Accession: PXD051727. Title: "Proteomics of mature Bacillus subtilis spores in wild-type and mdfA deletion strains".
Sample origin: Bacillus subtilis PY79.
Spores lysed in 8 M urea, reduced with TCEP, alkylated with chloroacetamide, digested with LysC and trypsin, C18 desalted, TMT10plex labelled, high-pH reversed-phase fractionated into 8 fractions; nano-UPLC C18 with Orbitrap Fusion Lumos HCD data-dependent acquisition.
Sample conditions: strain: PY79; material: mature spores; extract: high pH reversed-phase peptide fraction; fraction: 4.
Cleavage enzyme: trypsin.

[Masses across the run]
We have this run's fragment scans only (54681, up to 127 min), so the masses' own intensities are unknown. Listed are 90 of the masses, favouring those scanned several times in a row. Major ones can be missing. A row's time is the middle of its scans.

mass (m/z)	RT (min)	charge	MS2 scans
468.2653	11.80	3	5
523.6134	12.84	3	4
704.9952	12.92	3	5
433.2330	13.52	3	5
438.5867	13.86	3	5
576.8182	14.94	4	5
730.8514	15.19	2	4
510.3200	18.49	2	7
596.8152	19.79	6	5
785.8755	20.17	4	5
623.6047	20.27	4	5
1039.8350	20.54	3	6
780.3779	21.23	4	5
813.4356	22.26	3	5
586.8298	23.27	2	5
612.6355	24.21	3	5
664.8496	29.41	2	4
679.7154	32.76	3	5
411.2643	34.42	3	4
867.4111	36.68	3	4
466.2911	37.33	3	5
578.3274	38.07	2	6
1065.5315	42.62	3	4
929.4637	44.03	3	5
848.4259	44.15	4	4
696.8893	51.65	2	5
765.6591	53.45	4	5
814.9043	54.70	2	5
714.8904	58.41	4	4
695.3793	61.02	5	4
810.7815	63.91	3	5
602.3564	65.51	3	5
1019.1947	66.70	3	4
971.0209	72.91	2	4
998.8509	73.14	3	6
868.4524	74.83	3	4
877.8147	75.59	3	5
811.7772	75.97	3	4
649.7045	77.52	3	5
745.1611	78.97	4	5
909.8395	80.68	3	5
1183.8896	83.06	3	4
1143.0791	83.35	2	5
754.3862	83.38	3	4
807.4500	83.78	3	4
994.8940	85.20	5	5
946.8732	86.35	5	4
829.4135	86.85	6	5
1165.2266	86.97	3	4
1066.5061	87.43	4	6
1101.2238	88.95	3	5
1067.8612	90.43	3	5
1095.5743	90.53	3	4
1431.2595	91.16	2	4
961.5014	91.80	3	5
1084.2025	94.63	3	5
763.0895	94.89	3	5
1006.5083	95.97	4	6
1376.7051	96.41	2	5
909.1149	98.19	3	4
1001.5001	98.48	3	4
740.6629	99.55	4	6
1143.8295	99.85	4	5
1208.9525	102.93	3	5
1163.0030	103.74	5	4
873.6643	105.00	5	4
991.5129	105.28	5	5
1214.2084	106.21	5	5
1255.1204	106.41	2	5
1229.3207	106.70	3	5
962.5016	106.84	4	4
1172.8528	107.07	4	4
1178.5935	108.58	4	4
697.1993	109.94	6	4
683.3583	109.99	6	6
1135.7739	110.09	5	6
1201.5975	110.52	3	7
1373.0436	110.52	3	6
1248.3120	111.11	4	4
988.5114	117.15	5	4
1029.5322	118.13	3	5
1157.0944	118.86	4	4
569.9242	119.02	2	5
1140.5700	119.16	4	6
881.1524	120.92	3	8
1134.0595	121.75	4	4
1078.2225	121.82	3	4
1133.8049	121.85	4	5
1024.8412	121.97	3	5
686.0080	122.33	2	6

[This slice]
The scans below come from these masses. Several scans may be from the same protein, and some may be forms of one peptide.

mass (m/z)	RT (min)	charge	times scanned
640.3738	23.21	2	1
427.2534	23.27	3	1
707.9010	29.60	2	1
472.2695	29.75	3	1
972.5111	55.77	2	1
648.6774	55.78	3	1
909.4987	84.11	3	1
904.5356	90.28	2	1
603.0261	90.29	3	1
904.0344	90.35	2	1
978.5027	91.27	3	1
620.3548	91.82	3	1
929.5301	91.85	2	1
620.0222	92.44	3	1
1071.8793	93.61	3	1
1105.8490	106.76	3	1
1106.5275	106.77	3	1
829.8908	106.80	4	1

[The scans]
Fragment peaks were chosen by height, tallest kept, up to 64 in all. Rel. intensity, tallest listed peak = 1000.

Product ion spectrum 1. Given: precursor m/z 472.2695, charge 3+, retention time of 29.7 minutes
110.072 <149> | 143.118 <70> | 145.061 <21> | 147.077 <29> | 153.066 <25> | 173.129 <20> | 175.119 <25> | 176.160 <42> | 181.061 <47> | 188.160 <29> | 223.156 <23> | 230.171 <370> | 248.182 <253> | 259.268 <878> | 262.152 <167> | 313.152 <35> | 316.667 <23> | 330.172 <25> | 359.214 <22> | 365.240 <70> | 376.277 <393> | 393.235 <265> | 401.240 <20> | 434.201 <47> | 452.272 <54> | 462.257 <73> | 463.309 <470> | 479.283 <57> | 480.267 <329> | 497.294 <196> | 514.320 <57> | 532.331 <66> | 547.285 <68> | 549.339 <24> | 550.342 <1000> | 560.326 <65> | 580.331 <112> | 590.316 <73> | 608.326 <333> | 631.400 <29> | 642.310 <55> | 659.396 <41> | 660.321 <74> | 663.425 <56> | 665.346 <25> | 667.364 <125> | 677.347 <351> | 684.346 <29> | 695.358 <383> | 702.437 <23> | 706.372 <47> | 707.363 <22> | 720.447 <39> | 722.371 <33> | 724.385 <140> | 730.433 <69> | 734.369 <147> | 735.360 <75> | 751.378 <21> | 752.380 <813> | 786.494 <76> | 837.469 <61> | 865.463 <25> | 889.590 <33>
Explained peaks: 550.342 y3; 752.380 b5; 463.309 y2; 376.277 y1; 695.358 b4; 230.171 whole tag; 677.347 b4-H2O; 608.326 b3; 480.267 b2; 393.235 b1; 734.369 b5-H2O; 724.385 a5; 667.364 a4; 580.331 a3; 735.360 b5-NH3; 462.257 b2-H2O; 590.316 b3-H2O; 365.240 a1; 532.331 y3-H2O; 837.469 a6; 663.425 y4; 452.272 a2; 720.447 y5; 865.463 b6; 702.437 y5-H2O; 223.156 y2-H2O++; 145.061 int SG
Leading candidate: [TMT6plex]-YSQSGISSK[TMT6plex]
P(correct): 99%
From: Uncharacterized protein YtzH (ytzH, O32066)

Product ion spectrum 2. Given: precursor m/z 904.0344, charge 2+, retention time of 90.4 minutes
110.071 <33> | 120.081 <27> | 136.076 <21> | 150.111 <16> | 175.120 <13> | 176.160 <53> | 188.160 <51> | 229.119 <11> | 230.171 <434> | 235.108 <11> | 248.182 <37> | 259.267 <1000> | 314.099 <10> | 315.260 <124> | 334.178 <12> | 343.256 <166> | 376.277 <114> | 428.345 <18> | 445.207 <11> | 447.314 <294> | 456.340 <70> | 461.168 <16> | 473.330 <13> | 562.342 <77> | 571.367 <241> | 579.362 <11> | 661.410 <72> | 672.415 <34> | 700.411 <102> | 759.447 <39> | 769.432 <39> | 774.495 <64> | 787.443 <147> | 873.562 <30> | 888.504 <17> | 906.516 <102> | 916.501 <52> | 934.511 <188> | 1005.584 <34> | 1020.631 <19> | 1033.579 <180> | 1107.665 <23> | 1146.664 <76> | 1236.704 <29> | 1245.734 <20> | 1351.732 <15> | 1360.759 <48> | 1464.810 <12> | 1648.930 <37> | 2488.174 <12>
Explained peaks: 230.171 whole tag; 447.314 y2; 571.367 b3; 934.511 b6; 1033.579 b7; 343.256 b1; 787.443 b5; 315.260 a1; 376.277 y1; 700.411 b4; 906.516 a6; 562.342 y3; 1146.664 b8; 661.410 y4; 456.340 b2; 774.495 y5; 916.501 b6-H2O; 1360.759 b10; 759.447 a5; 769.432 b5-H2O; 1005.584 a7; 672.415 a4; 873.562 y6; 1236.704 y9; 120.081 F immonium; 1107.665 y8; 1245.734 b9; 1020.631 y7; 428.345 a2; 1351.732 y10; 334.178 int SFV; 1464.810 y11; 235.108 int SF; 229.119 int LD
Leading candidate: [TMT6plex]-LLDESFVIVDAK[TMT6plex]
P(correct): 99%
From: N-acetyl-gamma-glutamyl-phosphate reductase (argC, P23715)

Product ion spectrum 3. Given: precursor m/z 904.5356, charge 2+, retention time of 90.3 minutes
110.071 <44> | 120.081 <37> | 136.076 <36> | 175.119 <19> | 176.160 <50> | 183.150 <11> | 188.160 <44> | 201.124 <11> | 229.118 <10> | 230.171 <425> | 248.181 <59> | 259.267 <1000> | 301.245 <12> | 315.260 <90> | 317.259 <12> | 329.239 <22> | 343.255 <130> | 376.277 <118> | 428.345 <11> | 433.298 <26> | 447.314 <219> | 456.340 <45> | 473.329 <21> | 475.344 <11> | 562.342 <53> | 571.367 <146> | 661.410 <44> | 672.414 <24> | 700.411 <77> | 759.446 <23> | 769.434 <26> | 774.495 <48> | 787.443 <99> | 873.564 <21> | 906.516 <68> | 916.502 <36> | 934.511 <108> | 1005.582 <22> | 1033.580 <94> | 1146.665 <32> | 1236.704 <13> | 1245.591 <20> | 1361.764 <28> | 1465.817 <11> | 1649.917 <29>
Explained peaks: 230.171 whole tag; 447.314 y2; 571.367 b3; 343.255 b1; 376.277 y1; 934.511 b6; 787.443 b5; 1033.580 b7; 315.260 a1; 700.411 b4; 906.516 a6; 562.342 y3; 774.495 y5; 456.340 b2; 661.410 y4; 120.081 F immonium; 916.502 b6-H2O; 1146.665 b8; 769.434 b5-H2O; 672.414 a4; 759.446 a5; 1005.582 a7; 873.564 y6; 1236.704 y9; 201.124 int LD-CO; 428.345 a2; 229.118 int LD
Leading candidate: [TMT6plex]-LLDESFVIVDAK[TMT6plex] isolated at M+1
P(correct): 99%
From: N-acetyl-gamma-glutamyl-phosphate reductase (argC, P23715)

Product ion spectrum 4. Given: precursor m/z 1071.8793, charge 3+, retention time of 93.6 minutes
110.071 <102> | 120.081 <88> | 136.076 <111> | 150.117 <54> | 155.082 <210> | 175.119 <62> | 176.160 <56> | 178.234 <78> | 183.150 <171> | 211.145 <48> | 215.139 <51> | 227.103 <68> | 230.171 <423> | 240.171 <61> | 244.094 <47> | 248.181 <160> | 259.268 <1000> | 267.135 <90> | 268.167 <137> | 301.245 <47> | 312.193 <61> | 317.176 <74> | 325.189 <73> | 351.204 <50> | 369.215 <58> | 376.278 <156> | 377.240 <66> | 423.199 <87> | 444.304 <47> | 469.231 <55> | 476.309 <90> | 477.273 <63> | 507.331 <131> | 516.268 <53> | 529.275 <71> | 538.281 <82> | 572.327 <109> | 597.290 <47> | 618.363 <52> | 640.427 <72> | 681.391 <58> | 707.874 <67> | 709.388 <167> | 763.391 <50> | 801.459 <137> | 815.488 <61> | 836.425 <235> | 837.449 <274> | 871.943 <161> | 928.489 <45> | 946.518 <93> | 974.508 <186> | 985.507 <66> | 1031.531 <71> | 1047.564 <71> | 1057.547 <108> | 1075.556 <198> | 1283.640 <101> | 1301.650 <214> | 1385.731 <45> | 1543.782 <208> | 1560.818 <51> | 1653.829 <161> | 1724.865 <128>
Explained peaks: 230.171 whole tag; 837.449 b5; 836.425 b12++; 1301.650 b9; 155.082 int PG; 1543.782 b11; 1075.556 b7; 974.508 b6; 183.150 int PI-CO; 709.388 b4; 871.943 b13++; 1653.829 b12-H2O; 801.459 y8; 268.167 int PGL; 1724.865 b13-H2O; 572.327 b3; 1057.547 b7-H2O; 110.071 H immonium; 1283.640 b9-H2O; 946.518 a6; 267.135 y2; 120.081 F immonium; 538.281 b7++; 325.189 int PGLG; 529.275 b7-H2O++; 1047.564 a7; 227.103 int PE; 707.874 b10++; 985.507 b15++; 477.273 y4; 312.193 int PIT; 369.215 int GPIT; 681.391 a4; 469.231 int PEIE; 215.139 int IT; 763.391 b11-H2O++; 211.145 int PI; 597.290 int PEIEQ; 244.094 int NE; 301.245 a1; 928.489 b14++
Leading candidate: [TMT6plex]-VNEHQHTPEIEQALNEWQPGLGPITF
P(correct): 99%
From: N-acetyl-gamma-glutamyl-phosphate reductase (argC, P23715)

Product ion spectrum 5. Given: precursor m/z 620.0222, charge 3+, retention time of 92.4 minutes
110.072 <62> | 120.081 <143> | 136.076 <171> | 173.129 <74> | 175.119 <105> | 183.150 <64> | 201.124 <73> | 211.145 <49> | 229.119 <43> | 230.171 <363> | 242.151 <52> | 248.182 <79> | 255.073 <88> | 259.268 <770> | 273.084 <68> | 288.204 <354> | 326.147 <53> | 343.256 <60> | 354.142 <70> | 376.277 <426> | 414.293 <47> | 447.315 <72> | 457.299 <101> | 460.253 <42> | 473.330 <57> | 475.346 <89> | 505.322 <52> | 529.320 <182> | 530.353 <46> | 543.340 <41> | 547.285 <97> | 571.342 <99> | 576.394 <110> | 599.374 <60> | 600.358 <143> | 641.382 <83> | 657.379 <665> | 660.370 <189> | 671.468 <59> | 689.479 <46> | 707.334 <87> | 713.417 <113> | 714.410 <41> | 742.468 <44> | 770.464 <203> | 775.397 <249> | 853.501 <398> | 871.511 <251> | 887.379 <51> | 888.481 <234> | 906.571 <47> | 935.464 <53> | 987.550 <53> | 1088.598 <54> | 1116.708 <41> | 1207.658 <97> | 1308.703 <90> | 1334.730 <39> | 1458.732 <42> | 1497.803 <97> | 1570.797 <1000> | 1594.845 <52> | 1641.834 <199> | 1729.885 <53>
Explained peaks: 657.379 b5; 853.501 b7-H2O; 230.171 whole tag; 288.204 y2; 871.511 b7; 775.397 y7; 888.481 y8; 770.464 b6; 660.370 y6; 529.320 b3; 600.358 b4; 175.119 y1; 1497.803 y15-H2O; 547.285 y5; 343.256 b1; 1088.598 y10; 987.550 y9; 242.151 int AGI; 414.293 b2; 742.468 a6; 460.253 y4
Leading candidate: [TMT6plex]-LADAGITVIDLSGDLR
P(correct): 99%
From: N-acetyl-gamma-glutamyl-phosphate reductase (argC, P23715)

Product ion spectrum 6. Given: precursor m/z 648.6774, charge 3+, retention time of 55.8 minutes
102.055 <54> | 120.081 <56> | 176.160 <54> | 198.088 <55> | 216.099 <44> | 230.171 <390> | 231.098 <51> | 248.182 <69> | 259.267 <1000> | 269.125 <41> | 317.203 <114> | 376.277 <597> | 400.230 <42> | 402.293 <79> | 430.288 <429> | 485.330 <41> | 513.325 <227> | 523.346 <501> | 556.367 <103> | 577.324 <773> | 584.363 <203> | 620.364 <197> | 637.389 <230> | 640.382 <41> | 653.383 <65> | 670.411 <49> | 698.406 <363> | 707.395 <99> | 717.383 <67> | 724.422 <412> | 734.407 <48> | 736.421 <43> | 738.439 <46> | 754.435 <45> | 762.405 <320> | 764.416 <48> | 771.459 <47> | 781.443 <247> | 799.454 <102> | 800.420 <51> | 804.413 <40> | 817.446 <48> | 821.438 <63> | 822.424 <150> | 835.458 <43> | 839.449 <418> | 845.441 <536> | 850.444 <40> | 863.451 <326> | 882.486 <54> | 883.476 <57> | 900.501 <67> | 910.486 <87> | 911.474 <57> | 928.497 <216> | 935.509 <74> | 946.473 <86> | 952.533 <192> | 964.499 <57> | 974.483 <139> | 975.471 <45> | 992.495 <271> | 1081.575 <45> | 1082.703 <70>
Explained peaks: 577.324 b3; 376.277 y1; 845.441 b6-H2O; 523.346 y2; 430.288 b2; 839.449 y5; 724.422 y4; 230.171 whole tag; 698.406 b5-CH4SO; 863.451 b6; 762.405 b5; 992.495 b7; 637.389 y3; 513.325 b3-CH4SO; 928.497 b7-CH4SO; 584.363 b4-CH4SO; 620.364 y3-NH3; 952.533 y6; 822.424 y5-NH3; 974.483 b7-H2O; 317.203 b1; 799.454 b6-CH4SO; 707.395 y4-NH3; 402.293 a2; 935.509 y6-NH3; 821.438 y5-H2O; 964.499 a7; 120.081 F immonium; 198.088 int NT-H2O; 102.055 E immonium; 231.098 int TE; 734.407 a5; 975.471 b7-NH3; 1081.575 y7; 216.099 int NT; 835.458 a6
Leading candidate: [TMT6plex]-SLM[Oxidation]ANTELDSNFK[TMT6plex]
P(correct): 99%
From: Uncharacterized protein YtzH (ytzH, O32066)

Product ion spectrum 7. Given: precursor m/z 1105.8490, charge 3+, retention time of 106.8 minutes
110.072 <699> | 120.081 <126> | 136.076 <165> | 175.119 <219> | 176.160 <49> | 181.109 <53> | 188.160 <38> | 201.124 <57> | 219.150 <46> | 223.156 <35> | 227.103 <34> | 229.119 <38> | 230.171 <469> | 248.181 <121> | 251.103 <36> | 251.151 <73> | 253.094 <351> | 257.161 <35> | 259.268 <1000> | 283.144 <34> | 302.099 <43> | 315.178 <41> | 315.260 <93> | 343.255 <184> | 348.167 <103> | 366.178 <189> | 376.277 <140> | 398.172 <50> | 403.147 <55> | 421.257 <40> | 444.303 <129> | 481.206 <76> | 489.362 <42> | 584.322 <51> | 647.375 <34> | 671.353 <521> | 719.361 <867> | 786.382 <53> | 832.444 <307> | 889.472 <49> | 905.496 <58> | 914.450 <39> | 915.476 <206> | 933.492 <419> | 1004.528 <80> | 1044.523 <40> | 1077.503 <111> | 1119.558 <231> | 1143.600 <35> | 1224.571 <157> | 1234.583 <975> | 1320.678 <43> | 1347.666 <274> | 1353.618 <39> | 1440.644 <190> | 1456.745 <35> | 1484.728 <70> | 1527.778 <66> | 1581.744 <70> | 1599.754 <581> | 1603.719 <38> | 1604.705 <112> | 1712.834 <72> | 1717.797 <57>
Explained peaks: 1234.583 b9; 719.361 b4; 110.072 H immonium; 1599.754 b12; 671.353 y5; 230.171 whole tag; 933.492 b6; 253.094 int HD; 832.444 b5; 1347.666 b10; 1119.558 b8; 175.119 y1; 915.476 b6-H2O; 1440.644 y11; 366.178 int DLH; 343.255 b1; 136.076 Y immonium; 1224.571 y9; 444.303 b2; 120.081 F immonium; 1077.503 y8; 315.260 a1; 1004.528 b7; 481.206 int DDLH; 251.151 int LH; 1712.834 b13; 1484.728 b11; 1581.744 b12-H2O; 905.496 a6; 201.124 int DL-CO; 403.147 int TADD; 786.382 y6; 584.322 y4; 398.172 int SYF; 302.099 int ADD; 421.257 y3; 1353.618 y10; 1603.719 y12; 229.119 int DL; 251.103 int YS; 257.161 y2-NH3; 223.156 int LH-CO
Leading candidate: [TMT6plex]-LTC[Carbamidomethyl]DLTADDLHDLYSEFYQDSYFVR
P(correct): 99%
From: N-acetyl-gamma-glutamyl-phosphate reductase (argC, P23715)

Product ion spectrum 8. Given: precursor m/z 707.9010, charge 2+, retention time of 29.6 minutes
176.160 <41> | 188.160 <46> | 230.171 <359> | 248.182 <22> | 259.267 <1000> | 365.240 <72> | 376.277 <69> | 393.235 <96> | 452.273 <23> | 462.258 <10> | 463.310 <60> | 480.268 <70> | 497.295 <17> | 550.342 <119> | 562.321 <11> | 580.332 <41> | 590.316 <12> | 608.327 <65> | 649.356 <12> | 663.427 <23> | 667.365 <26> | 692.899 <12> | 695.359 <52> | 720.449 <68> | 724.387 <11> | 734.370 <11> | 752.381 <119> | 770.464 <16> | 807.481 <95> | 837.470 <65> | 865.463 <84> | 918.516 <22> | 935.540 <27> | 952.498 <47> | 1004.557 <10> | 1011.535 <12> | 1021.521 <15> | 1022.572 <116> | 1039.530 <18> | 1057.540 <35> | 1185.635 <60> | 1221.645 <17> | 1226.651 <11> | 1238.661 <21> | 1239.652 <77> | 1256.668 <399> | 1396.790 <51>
The same neutral mass as scan 1, in a different charge state and at about the same time. Shared peaks include scan 1's b4, b5, b6, y1, y2, y3, y4 and y5.
Explained peaks: 230.171 whole tag; 752.381 b5; 550.342 y3; 1022.572 y8; 393.235 b1; 807.481 y6; 865.463 b6; 365.240 a1; 480.268 b2; 376.277 y1; 720.449 y5; 608.327 b3; 837.470 a6; 463.310 y2; 695.359 b4; 952.498 b7; 580.332 a3; 935.540 y7; 667.365 a4; 663.427 y4; 452.273 a2; 918.516 y7-NH3; 1039.530 b8; 1021.521 b8-H2O; 590.316 b3-H2O; 1011.535 a8; 724.387 a5; 734.370 b5-H2O; 462.258 b2-H2O; 1004.557 y8-H2O
Leading candidate: [TMT6plex]-YSQSGISSK[TMT6plex]
P(correct): 99%
From: Uncharacterized protein YtzH (ytzH, O32066)

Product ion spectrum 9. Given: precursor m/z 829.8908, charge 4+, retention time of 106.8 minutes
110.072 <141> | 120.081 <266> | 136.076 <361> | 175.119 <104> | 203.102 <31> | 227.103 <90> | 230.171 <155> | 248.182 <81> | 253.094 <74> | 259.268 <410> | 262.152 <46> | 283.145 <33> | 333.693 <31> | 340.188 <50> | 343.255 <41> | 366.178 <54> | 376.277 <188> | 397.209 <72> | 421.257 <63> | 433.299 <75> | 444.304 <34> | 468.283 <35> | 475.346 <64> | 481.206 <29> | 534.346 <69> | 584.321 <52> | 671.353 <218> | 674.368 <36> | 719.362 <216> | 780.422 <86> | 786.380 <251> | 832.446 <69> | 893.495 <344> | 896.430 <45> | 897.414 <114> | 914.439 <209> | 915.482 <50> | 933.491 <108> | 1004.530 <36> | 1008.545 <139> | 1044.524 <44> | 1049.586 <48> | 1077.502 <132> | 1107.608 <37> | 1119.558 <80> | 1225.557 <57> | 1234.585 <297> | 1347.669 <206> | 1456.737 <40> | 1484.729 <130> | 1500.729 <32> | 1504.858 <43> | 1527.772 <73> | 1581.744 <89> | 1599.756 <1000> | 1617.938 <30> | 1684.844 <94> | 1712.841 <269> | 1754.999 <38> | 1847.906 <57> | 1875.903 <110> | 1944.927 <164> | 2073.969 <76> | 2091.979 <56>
Explained peaks: 1599.756 b12; 136.076 Y immonium; 1234.585 b9; 1712.841 b13; 120.081 F immonium; 786.380 y6; 671.353 y5; 719.362 b4; 914.439 y7; 1347.669 b10; 1944.927 b15-H2O; 230.171 whole tag; 110.072 H immonium; 1077.502 y8; 1484.729 b11; 897.414 y7-NH3; 1875.903 b14; 933.491 b6; 175.119 y1; 1684.844 a13; 1581.744 b12-H2O; 1119.558 b8; 2073.969 b16-H2O; 253.094 int HD; 832.446 b5; 421.257 y3; 1847.906 a14; 2091.979 b16; 366.178 int DLH; 584.321 y4; 915.482 b6-H2O; 896.430 y7-H2O; 343.255 b1; 1456.737 a11; 1004.530 b7; 444.304 b2; 481.206 int DDLH
Leading candidate: [TMT6plex]-LTC[Carbamidomethyl]DLTADDLHDLYSEFYQDSYFVR isolated at M+1
P(correct): 99%
From: N-acetyl-gamma-glutamyl-phosphate reductase (argC, P23715)

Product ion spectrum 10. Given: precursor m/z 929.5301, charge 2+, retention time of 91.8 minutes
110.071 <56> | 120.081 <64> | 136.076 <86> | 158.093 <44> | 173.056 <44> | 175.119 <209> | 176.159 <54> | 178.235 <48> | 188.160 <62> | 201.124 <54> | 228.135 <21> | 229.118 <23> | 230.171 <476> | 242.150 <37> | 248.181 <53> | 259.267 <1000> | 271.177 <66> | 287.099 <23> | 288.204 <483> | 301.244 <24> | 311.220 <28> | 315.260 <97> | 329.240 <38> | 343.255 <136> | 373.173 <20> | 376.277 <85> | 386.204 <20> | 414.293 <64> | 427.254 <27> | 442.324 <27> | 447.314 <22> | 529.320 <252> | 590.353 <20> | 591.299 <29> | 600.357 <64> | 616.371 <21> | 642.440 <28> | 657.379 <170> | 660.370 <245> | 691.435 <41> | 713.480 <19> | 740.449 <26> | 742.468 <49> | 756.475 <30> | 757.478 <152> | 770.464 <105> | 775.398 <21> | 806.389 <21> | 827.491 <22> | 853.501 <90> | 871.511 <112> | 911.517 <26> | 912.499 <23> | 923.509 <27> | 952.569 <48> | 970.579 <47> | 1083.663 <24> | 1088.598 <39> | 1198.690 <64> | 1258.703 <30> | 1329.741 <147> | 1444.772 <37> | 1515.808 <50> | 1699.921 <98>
The same neutral mass as scan 5, at another charge. The peaks in common include that scan's b5, b6, b7, y1, y2, y6, y7 and y10.
Explained peaks: 288.204 y2; 230.171 whole tag; 529.320 b3; 660.370 y6; 175.119 y1; 657.379 b5; 1329.741 y13; 343.255 b1; 871.511 b7; 770.464 b6; 315.260 a1; 853.501 b7-H2O; 271.177 y2-NH3; 414.293 b2; 1198.690 b10; 600.357 b4; 201.124 int TV; 1515.808 y15; 742.468 a6; 952.569 b8-H2O; 970.579 b8; 158.093 y1-NH3; 173.056 int GD; 1088.598 y10; 242.150 int AGI; 1444.772 y14; 1258.703 y12; 1083.663 b9; 229.118 int ID; 775.398 y7; 373.173 int DLSG; 386.204 y3-NH3
Leading candidate: [TMT6plex]-LADAGITVIDLSGDLR
P(correct): 99%
From: N-acetyl-gamma-glutamyl-phosphate reductase (argC, P23715)

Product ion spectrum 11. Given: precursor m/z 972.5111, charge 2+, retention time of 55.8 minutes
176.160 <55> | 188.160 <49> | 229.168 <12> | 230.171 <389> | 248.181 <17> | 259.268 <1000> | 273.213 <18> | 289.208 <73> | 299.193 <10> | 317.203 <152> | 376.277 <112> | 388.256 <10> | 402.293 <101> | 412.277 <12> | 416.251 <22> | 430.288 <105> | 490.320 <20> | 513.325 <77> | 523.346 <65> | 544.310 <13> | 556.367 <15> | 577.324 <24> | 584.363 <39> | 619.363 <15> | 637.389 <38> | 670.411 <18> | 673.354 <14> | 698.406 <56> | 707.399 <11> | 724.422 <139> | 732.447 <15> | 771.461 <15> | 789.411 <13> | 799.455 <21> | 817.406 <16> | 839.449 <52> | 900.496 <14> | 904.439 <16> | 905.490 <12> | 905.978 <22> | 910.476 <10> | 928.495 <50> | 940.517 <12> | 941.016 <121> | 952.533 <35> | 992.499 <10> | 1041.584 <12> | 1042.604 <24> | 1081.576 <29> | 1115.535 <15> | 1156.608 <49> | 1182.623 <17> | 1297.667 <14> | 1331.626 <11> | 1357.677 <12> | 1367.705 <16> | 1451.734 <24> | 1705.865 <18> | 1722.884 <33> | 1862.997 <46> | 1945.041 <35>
Same neutral mass as scan 6, at another charge and at about the same time. Shared peaks include that scan's b7, y1, y2, y3, y4, y5, y6 and y7.
Explained peaks: 230.171 whole tag; 317.203 b1; 724.422 y4; 376.277 y1; 430.288 b2; 402.293 a2; 513.325 b3-CH4SO; 289.208 a1; 523.346 y2; 698.406 b5-CH4SO; 839.449 y5; 928.495 b7-CH4SO; 1156.608 b9-CH4SO; 584.363 b4-CH4SO; 637.389 y3; 952.533 y6; 1081.576 y7; 577.324 b3; 799.455 b6-CH4SO; 1182.623 y8; 1367.705 y10; 412.277 b2-H2O; 1041.584 b8-CH4SO; 940.517 parent-CH4SO++; 1357.677 b11-CH4SO; 707.399 y4-NH3; 992.499 b7
Leading candidate: [TMT6plex]-SLM[Oxidation]ANTELDSNFK[TMT6plex]
P(correct): 99%
From: Uncharacterized protein YtzH (ytzH, O32066)

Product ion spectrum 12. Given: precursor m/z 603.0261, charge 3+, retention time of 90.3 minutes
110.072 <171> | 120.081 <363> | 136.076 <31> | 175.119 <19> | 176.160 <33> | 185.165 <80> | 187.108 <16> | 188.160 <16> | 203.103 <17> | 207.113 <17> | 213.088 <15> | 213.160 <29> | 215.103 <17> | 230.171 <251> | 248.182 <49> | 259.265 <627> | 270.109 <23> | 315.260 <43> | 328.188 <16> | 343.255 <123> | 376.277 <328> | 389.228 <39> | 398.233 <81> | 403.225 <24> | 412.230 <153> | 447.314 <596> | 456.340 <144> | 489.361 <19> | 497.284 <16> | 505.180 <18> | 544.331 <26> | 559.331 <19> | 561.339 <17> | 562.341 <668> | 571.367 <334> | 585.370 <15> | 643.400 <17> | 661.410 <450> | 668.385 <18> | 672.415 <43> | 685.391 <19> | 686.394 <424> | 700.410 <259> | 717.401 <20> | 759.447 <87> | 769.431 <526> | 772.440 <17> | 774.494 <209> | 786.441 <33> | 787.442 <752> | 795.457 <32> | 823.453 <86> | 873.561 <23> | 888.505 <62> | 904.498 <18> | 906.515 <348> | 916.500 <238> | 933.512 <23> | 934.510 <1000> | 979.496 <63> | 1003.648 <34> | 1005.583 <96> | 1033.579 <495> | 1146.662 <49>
Same neutral mass as scan 2, in a different charge state and at about the same time. The peaks in common include scan 2's b7, b8, y1, y2, y3, y4, y5 and y6.
Explained peaks: 934.510 b6; 787.442 b5; 562.341 y3; 447.314 y2; 769.431 b5-H2O; 1033.579 b7; 661.410 y4; 120.081 F immonium; 906.515 a6; 571.367 b3; 376.277 y1; 700.410 b4; 230.171 whole tag; 916.500 b6-H2O; 774.494 y5; 456.340 b2; 343.255 b1; 1005.583 a7; 759.447 a5; 185.165 int VI-CO; 1146.662 b8; 672.415 a4; 315.260 a1; 213.160 int VI; 544.331 y3-H2O; 873.561 y6; 215.103 int VD; 643.400 y4-H2O; 328.188 int IVD; 187.108 int VD-CO
Leading candidate: [TMT6plex]-LLDESFVIVDAK[TMT6plex]
P(correct): 99%
From: N-acetyl-gamma-glutamyl-phosphate reductase (argC, P23715)

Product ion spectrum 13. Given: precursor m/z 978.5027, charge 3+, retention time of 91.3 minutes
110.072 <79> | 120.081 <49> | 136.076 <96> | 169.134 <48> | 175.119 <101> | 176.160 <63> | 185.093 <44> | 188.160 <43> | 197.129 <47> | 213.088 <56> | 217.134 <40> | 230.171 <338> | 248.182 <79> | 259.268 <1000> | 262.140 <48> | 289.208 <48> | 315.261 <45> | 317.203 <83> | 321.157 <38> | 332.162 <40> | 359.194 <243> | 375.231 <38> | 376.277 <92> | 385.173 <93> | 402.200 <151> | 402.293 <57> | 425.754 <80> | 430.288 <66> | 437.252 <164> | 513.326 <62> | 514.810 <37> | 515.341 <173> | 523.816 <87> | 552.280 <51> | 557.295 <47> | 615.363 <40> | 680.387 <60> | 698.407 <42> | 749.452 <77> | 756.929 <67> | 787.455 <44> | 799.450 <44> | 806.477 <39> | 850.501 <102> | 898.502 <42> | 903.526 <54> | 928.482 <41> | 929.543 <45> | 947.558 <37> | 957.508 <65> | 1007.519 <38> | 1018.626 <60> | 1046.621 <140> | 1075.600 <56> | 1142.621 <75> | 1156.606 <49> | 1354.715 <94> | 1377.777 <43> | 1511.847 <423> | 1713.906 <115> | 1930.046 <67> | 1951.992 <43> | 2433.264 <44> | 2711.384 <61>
Relative to scan 6, the neutral mass is about 989.48 Da heavier. The peaks in common include scan 6's b1 and b2. Shifted by that mass: scan 6's y4 to 1713.906 (y12 here).
Explained peaks: 1511.847 y10; 230.171 whole tag; 437.252 y3; 1713.906 y12; 175.119 y1; 136.076 Y immonium; 317.203 b1; 430.288 b2; 513.326 b3-CH4SO; 402.293 a2; 552.280 y4; 120.081 F immonium; 1156.606 b9-CH4SO; 289.208 a1; 799.450 b6-CH4SO; 2433.264 b18-CH4SO; 698.407 b5-CH4SO; 332.162 y5-H2O++; 1007.519 y8; 321.157 y2-NH3
Leading candidate: [TMT6plex]-SLM[Oxidation]ANTELDSN[Deamidated]FK[TMT6plex]NVLEDVYR
P(correct): 75%
Lower-ranked matches: none of these (25%)
From: Uncharacterized protein YtzH (ytzH, O32066), if the peptide is right

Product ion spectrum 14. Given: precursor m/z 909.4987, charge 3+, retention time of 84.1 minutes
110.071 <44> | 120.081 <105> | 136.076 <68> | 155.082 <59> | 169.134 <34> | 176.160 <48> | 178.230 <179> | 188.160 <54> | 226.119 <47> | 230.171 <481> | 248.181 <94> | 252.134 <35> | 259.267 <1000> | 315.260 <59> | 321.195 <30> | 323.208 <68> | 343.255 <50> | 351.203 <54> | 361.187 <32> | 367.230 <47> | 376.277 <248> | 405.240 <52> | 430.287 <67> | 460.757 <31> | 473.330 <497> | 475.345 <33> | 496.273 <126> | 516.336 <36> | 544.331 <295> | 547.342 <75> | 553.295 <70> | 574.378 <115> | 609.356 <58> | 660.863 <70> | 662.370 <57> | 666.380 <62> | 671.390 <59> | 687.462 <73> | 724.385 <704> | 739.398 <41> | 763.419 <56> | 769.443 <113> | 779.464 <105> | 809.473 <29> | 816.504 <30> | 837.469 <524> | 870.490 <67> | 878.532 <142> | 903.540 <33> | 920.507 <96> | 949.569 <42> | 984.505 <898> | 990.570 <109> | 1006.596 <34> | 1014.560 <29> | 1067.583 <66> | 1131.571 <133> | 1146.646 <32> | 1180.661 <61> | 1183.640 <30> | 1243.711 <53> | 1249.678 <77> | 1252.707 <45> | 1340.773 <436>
Explained peaks: 984.505 b6; 724.385 b4; 837.469 b5; 473.330 y2; 230.171 whole tag; 1340.773 y11; 376.277 y1; 1131.571 b7; 496.273 b2; 574.378 y3; 990.570 y7; 120.081 F immonium; 920.507 b6-CH4SO; 687.462 y4; 1180.661 b8-CH4SO; 155.082 int PG; 609.356 b3; 662.370 y11-NH3++; 351.203 int PPGV; 1243.711 y10; 367.230 b1; 110.071 H immonium; 252.134 int PPG; 903.540 y6; 816.504 y5; 809.473 a5
Leading candidate: [TMT6plex]-HEIDIM[Oxidation]FLAAPPGVSSELTPK[TMT6plex]
P(correct): 99%
From: N-acetyl-gamma-glutamyl-phosphate reductase (argC, P23715)

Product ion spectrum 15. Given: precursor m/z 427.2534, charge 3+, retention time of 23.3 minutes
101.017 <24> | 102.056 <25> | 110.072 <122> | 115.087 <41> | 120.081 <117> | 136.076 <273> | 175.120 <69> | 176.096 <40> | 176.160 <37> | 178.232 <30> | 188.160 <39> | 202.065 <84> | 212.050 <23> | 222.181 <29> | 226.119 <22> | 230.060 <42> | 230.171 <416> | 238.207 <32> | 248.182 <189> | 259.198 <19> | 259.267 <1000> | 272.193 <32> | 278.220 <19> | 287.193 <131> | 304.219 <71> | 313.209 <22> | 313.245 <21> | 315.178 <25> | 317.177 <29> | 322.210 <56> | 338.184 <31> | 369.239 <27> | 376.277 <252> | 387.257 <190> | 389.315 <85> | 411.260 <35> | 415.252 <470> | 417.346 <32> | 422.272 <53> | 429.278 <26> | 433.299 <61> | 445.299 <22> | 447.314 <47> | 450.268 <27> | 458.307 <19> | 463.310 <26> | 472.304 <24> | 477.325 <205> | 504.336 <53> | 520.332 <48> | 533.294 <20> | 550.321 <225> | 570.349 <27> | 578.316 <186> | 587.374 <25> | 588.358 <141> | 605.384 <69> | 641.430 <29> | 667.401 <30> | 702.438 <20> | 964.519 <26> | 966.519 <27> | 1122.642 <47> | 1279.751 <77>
Explained peaks: 415.252 b2; 230.171 whole tag; 136.076 Y immonium; 376.277 y1; 550.321 a3; 477.325 y2; 387.257 a2; 578.316 b3; 588.358 y3-NH3; 287.193 b1; 1279.751 parent; 605.384 y3; 587.374 y3-H2O; 702.438 y4; 259.198 a1
Leading candidate: [TMT6plex]-GQYPQTK[TMT6plex]
P(correct): 99%
From: N-acetyl-gamma-glutamyl-phosphate reductase (argC, P23715)

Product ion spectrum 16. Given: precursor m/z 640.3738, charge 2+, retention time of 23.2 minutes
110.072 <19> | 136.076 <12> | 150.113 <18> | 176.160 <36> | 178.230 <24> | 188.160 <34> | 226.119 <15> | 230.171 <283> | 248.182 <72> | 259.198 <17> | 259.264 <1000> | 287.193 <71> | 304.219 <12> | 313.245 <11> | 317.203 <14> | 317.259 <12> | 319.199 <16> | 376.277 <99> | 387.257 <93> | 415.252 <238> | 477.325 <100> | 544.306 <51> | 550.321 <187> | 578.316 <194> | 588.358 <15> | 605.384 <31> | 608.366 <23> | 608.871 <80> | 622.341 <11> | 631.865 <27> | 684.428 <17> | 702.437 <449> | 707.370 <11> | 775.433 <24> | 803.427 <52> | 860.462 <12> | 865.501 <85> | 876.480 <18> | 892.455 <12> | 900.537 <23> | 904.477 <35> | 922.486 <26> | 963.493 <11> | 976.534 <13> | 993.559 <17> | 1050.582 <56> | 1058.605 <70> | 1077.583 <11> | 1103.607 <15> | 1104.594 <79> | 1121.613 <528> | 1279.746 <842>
The same neutral mass as scan 15, at another charge and at about the same time. The peaks in common include that scan's b1, b2, b3, y1, y2, y3 and y4.
Explained peaks: 1279.746 parent; 702.437 y4; 230.171 whole tag; 415.252 b2; 578.316 b3; 550.321 a3; 477.325 y2; 376.277 y1; 387.257 a2; 865.501 y5; 287.193 b1; 803.427 b5; 904.477 b6; 605.384 y3; 631.865 parent-NH3++; 775.433 a5; 876.480 a6; 259.198 a1; 684.428 y4-H2O; 993.559 y6; 588.358 y3-NH3; 976.534 y6-NH3; 136.076 Y immonium
Leading candidate: [TMT6plex]-GQYPQTK[TMT6plex]
P(correct): 99%
From: N-acetyl-gamma-glutamyl-phosphate reductase (argC, P23715)

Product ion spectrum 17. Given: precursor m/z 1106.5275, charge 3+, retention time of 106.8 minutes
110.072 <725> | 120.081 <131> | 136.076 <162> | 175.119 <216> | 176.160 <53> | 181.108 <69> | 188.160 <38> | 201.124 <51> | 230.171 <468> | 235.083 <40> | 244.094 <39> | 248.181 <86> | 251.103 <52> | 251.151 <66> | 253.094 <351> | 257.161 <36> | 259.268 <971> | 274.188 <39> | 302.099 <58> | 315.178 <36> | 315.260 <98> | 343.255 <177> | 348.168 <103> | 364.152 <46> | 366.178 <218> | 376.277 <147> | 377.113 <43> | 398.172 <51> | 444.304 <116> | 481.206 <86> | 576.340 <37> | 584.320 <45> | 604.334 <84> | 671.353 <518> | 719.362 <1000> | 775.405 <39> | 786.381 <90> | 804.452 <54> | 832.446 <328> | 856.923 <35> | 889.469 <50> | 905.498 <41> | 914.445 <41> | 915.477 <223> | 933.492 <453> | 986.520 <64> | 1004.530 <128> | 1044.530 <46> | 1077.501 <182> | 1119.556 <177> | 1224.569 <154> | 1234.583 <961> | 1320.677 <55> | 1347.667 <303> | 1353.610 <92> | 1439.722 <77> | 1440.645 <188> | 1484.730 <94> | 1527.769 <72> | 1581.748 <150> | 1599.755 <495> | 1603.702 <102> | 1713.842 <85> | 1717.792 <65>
Explained peaks: 719.362 b4; 1234.583 b9; 110.072 H immonium; 671.353 y5; 1599.755 b12; 230.171 whole tag; 933.492 b6; 253.094 int HD; 832.446 b5; 1347.667 b10; 915.477 b6-H2O; 366.178 int DLH; 175.119 y1; 1440.645 y11; 1077.501 y8; 1119.556 b8; 343.255 b1; 136.076 Y immonium; 1224.569 y9; 1581.748 b12-H2O; 120.081 F immonium; 1004.530 b7; 444.304 b2; 1603.702 y12; 315.260 a1; 1484.730 b11; 1353.610 y10; 786.381 y6; 481.206 int DDLH; 604.334 b3; 251.151 int LH; 986.520 b7-H2O; 302.099 int ADD; 804.452 a5; 251.103 int YS; 398.172 int SYF; 364.152 int SEF; 584.320 y4; 377.113 int TC[Carbamidomethyl]D; 905.498 a6; 914.445 y7; 274.188 y2; 244.094 int QD; 576.340 a3; 257.161 y2-NH3; 856.923 b13++
Leading candidate: [TMT6plex]-LTC[Carbamidomethyl]DLTADDLHDLYSEFYQDSYFVR isolated at M+2
P(correct): 90%
From: N-acetyl-gamma-glutamyl-phosphate reductase (argC, P23715)

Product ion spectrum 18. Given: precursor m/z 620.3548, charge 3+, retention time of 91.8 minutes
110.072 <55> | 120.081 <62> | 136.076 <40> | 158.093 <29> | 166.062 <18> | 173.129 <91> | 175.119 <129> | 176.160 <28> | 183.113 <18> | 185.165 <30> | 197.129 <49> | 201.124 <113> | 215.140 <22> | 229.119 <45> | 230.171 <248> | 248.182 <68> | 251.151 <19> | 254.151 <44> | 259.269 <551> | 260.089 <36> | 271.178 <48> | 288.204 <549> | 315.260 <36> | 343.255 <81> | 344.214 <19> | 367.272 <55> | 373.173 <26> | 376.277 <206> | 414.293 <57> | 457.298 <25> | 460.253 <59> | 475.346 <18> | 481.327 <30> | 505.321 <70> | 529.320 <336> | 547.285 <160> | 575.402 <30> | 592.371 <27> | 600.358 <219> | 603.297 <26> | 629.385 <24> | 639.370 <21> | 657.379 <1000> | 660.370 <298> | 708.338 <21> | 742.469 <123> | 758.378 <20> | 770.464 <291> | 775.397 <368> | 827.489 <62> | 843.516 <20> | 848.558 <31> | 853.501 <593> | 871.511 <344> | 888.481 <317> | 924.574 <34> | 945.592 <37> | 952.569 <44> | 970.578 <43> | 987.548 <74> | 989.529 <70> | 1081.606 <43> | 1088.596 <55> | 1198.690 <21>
Explained peaks: 657.379 b5; 853.501 b7-H2O; 288.204 y2; 775.397 y7; 871.511 b7; 529.320 b3; 888.481 y8; 660.370 y6; 770.464 b6; 230.171 whole tag; 600.358 b4; 547.285 y5; 175.119 y1; 742.469 a6; 201.124 int TV; 173.129 int TV-CO; 343.255 b1; 987.548 y9; 460.253 y4; 414.293 b2; 1088.596 y10; 197.129 int IT-H2O; 271.178 y2-NH3; 229.119 int ID; 952.569 b8-H2O; 970.578 b8; 260.089 int SGD; 315.260 a1; 158.093 y1-NH3; 373.173 int DLSG; 629.385 a5; 215.140 int IT; 1198.690 b10; 639.370 b5-H2O; 758.378 y7-NH3; 843.516 a7; 183.113 int TV-H2O
Leading candidate: [TMT6plex]-LADAGITVIDLSGDLR isolated at M+1
P(correct): 99%
From: N-acetyl-gamma-glutamyl-phosphate reductase (argC, P23715)

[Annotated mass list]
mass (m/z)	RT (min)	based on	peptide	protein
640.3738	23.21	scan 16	[TMT6plex]-GQYPQTK[TMT6plex]	argC
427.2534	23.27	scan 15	[TMT6plex]-GQYPQTK[TMT6plex]	argC
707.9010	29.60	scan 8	[TMT6plex]-YSQSGISSK[TMT6plex]	ytzH
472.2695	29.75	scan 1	[TMT6plex]-YSQSGISSK[TMT6plex]	ytzH
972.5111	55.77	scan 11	[TMT6plex]-SLM[Oxidation]ANTELDSNFK[TMT6plex]	ytzH
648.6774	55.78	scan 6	[TMT6plex]-SLM[Oxidation]ANTELDSNFK[TMT6plex]	ytzH
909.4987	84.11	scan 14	[TMT6plex]-HEIDIM[Oxidation]FLAAPPGVSSELTPK[TMT6plex]	argC
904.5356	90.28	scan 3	[TMT6plex]-LLDESFVIVDAK[TMT6plex] isolated at M+1	argC
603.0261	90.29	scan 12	[TMT6plex]-LLDESFVIVDAK[TMT6plex]	argC
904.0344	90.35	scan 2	[TMT6plex]-LLDESFVIVDAK[TMT6plex]	argC
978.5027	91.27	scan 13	[TMT6plex]-SLM[Oxidation]ANTELDSN[Deamidated]FK[TMT6plex]NVLEDVYR (uncertain)	ytzH, if the peptide is right
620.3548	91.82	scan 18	[TMT6plex]-LADAGITVIDLSGDLR isolated at M+1	argC
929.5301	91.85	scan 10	[TMT6plex]-LADAGITVIDLSGDLR	argC
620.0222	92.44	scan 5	[TMT6plex]-LADAGITVIDLSGDLR	argC
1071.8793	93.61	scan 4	[TMT6plex]-VNEHQHTPEIEQALNEWQPGLGPITF	argC
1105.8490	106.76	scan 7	[TMT6plex]-LTC[Carbamidomethyl]DLTADDLHDLYSEFYQDSYFVR	argC
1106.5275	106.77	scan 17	[TMT6plex]-LTC[Carbamidomethyl]DLTADDLHDLYSEFYQDSYFVR isolated at M+2	argC
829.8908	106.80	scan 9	[TMT6plex]-LTC[Carbamidomethyl]DLTADDLHDLYSEFYQDSYFVR isolated at M+1	argC

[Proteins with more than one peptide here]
- Scans 1, 6, 8 and 11: 2 peptides of Uncharacterized protein YtzH (ytzH, O32066). These scans cover residues 39-51 and 60-68 of its 92 residues. Scan 13 may belong here too.
- Scans 2, 3, 4, 5, 7, 9, 10, 12, 14, 15, 16, 17 and 18: 6 peptides of N-acetyl-gamma-glutamyl-phosphate reductase (argC, P23715). These scans cover residues 66-102, 166-177, 205-230, 249-273 and 278-284 of its 345 residues.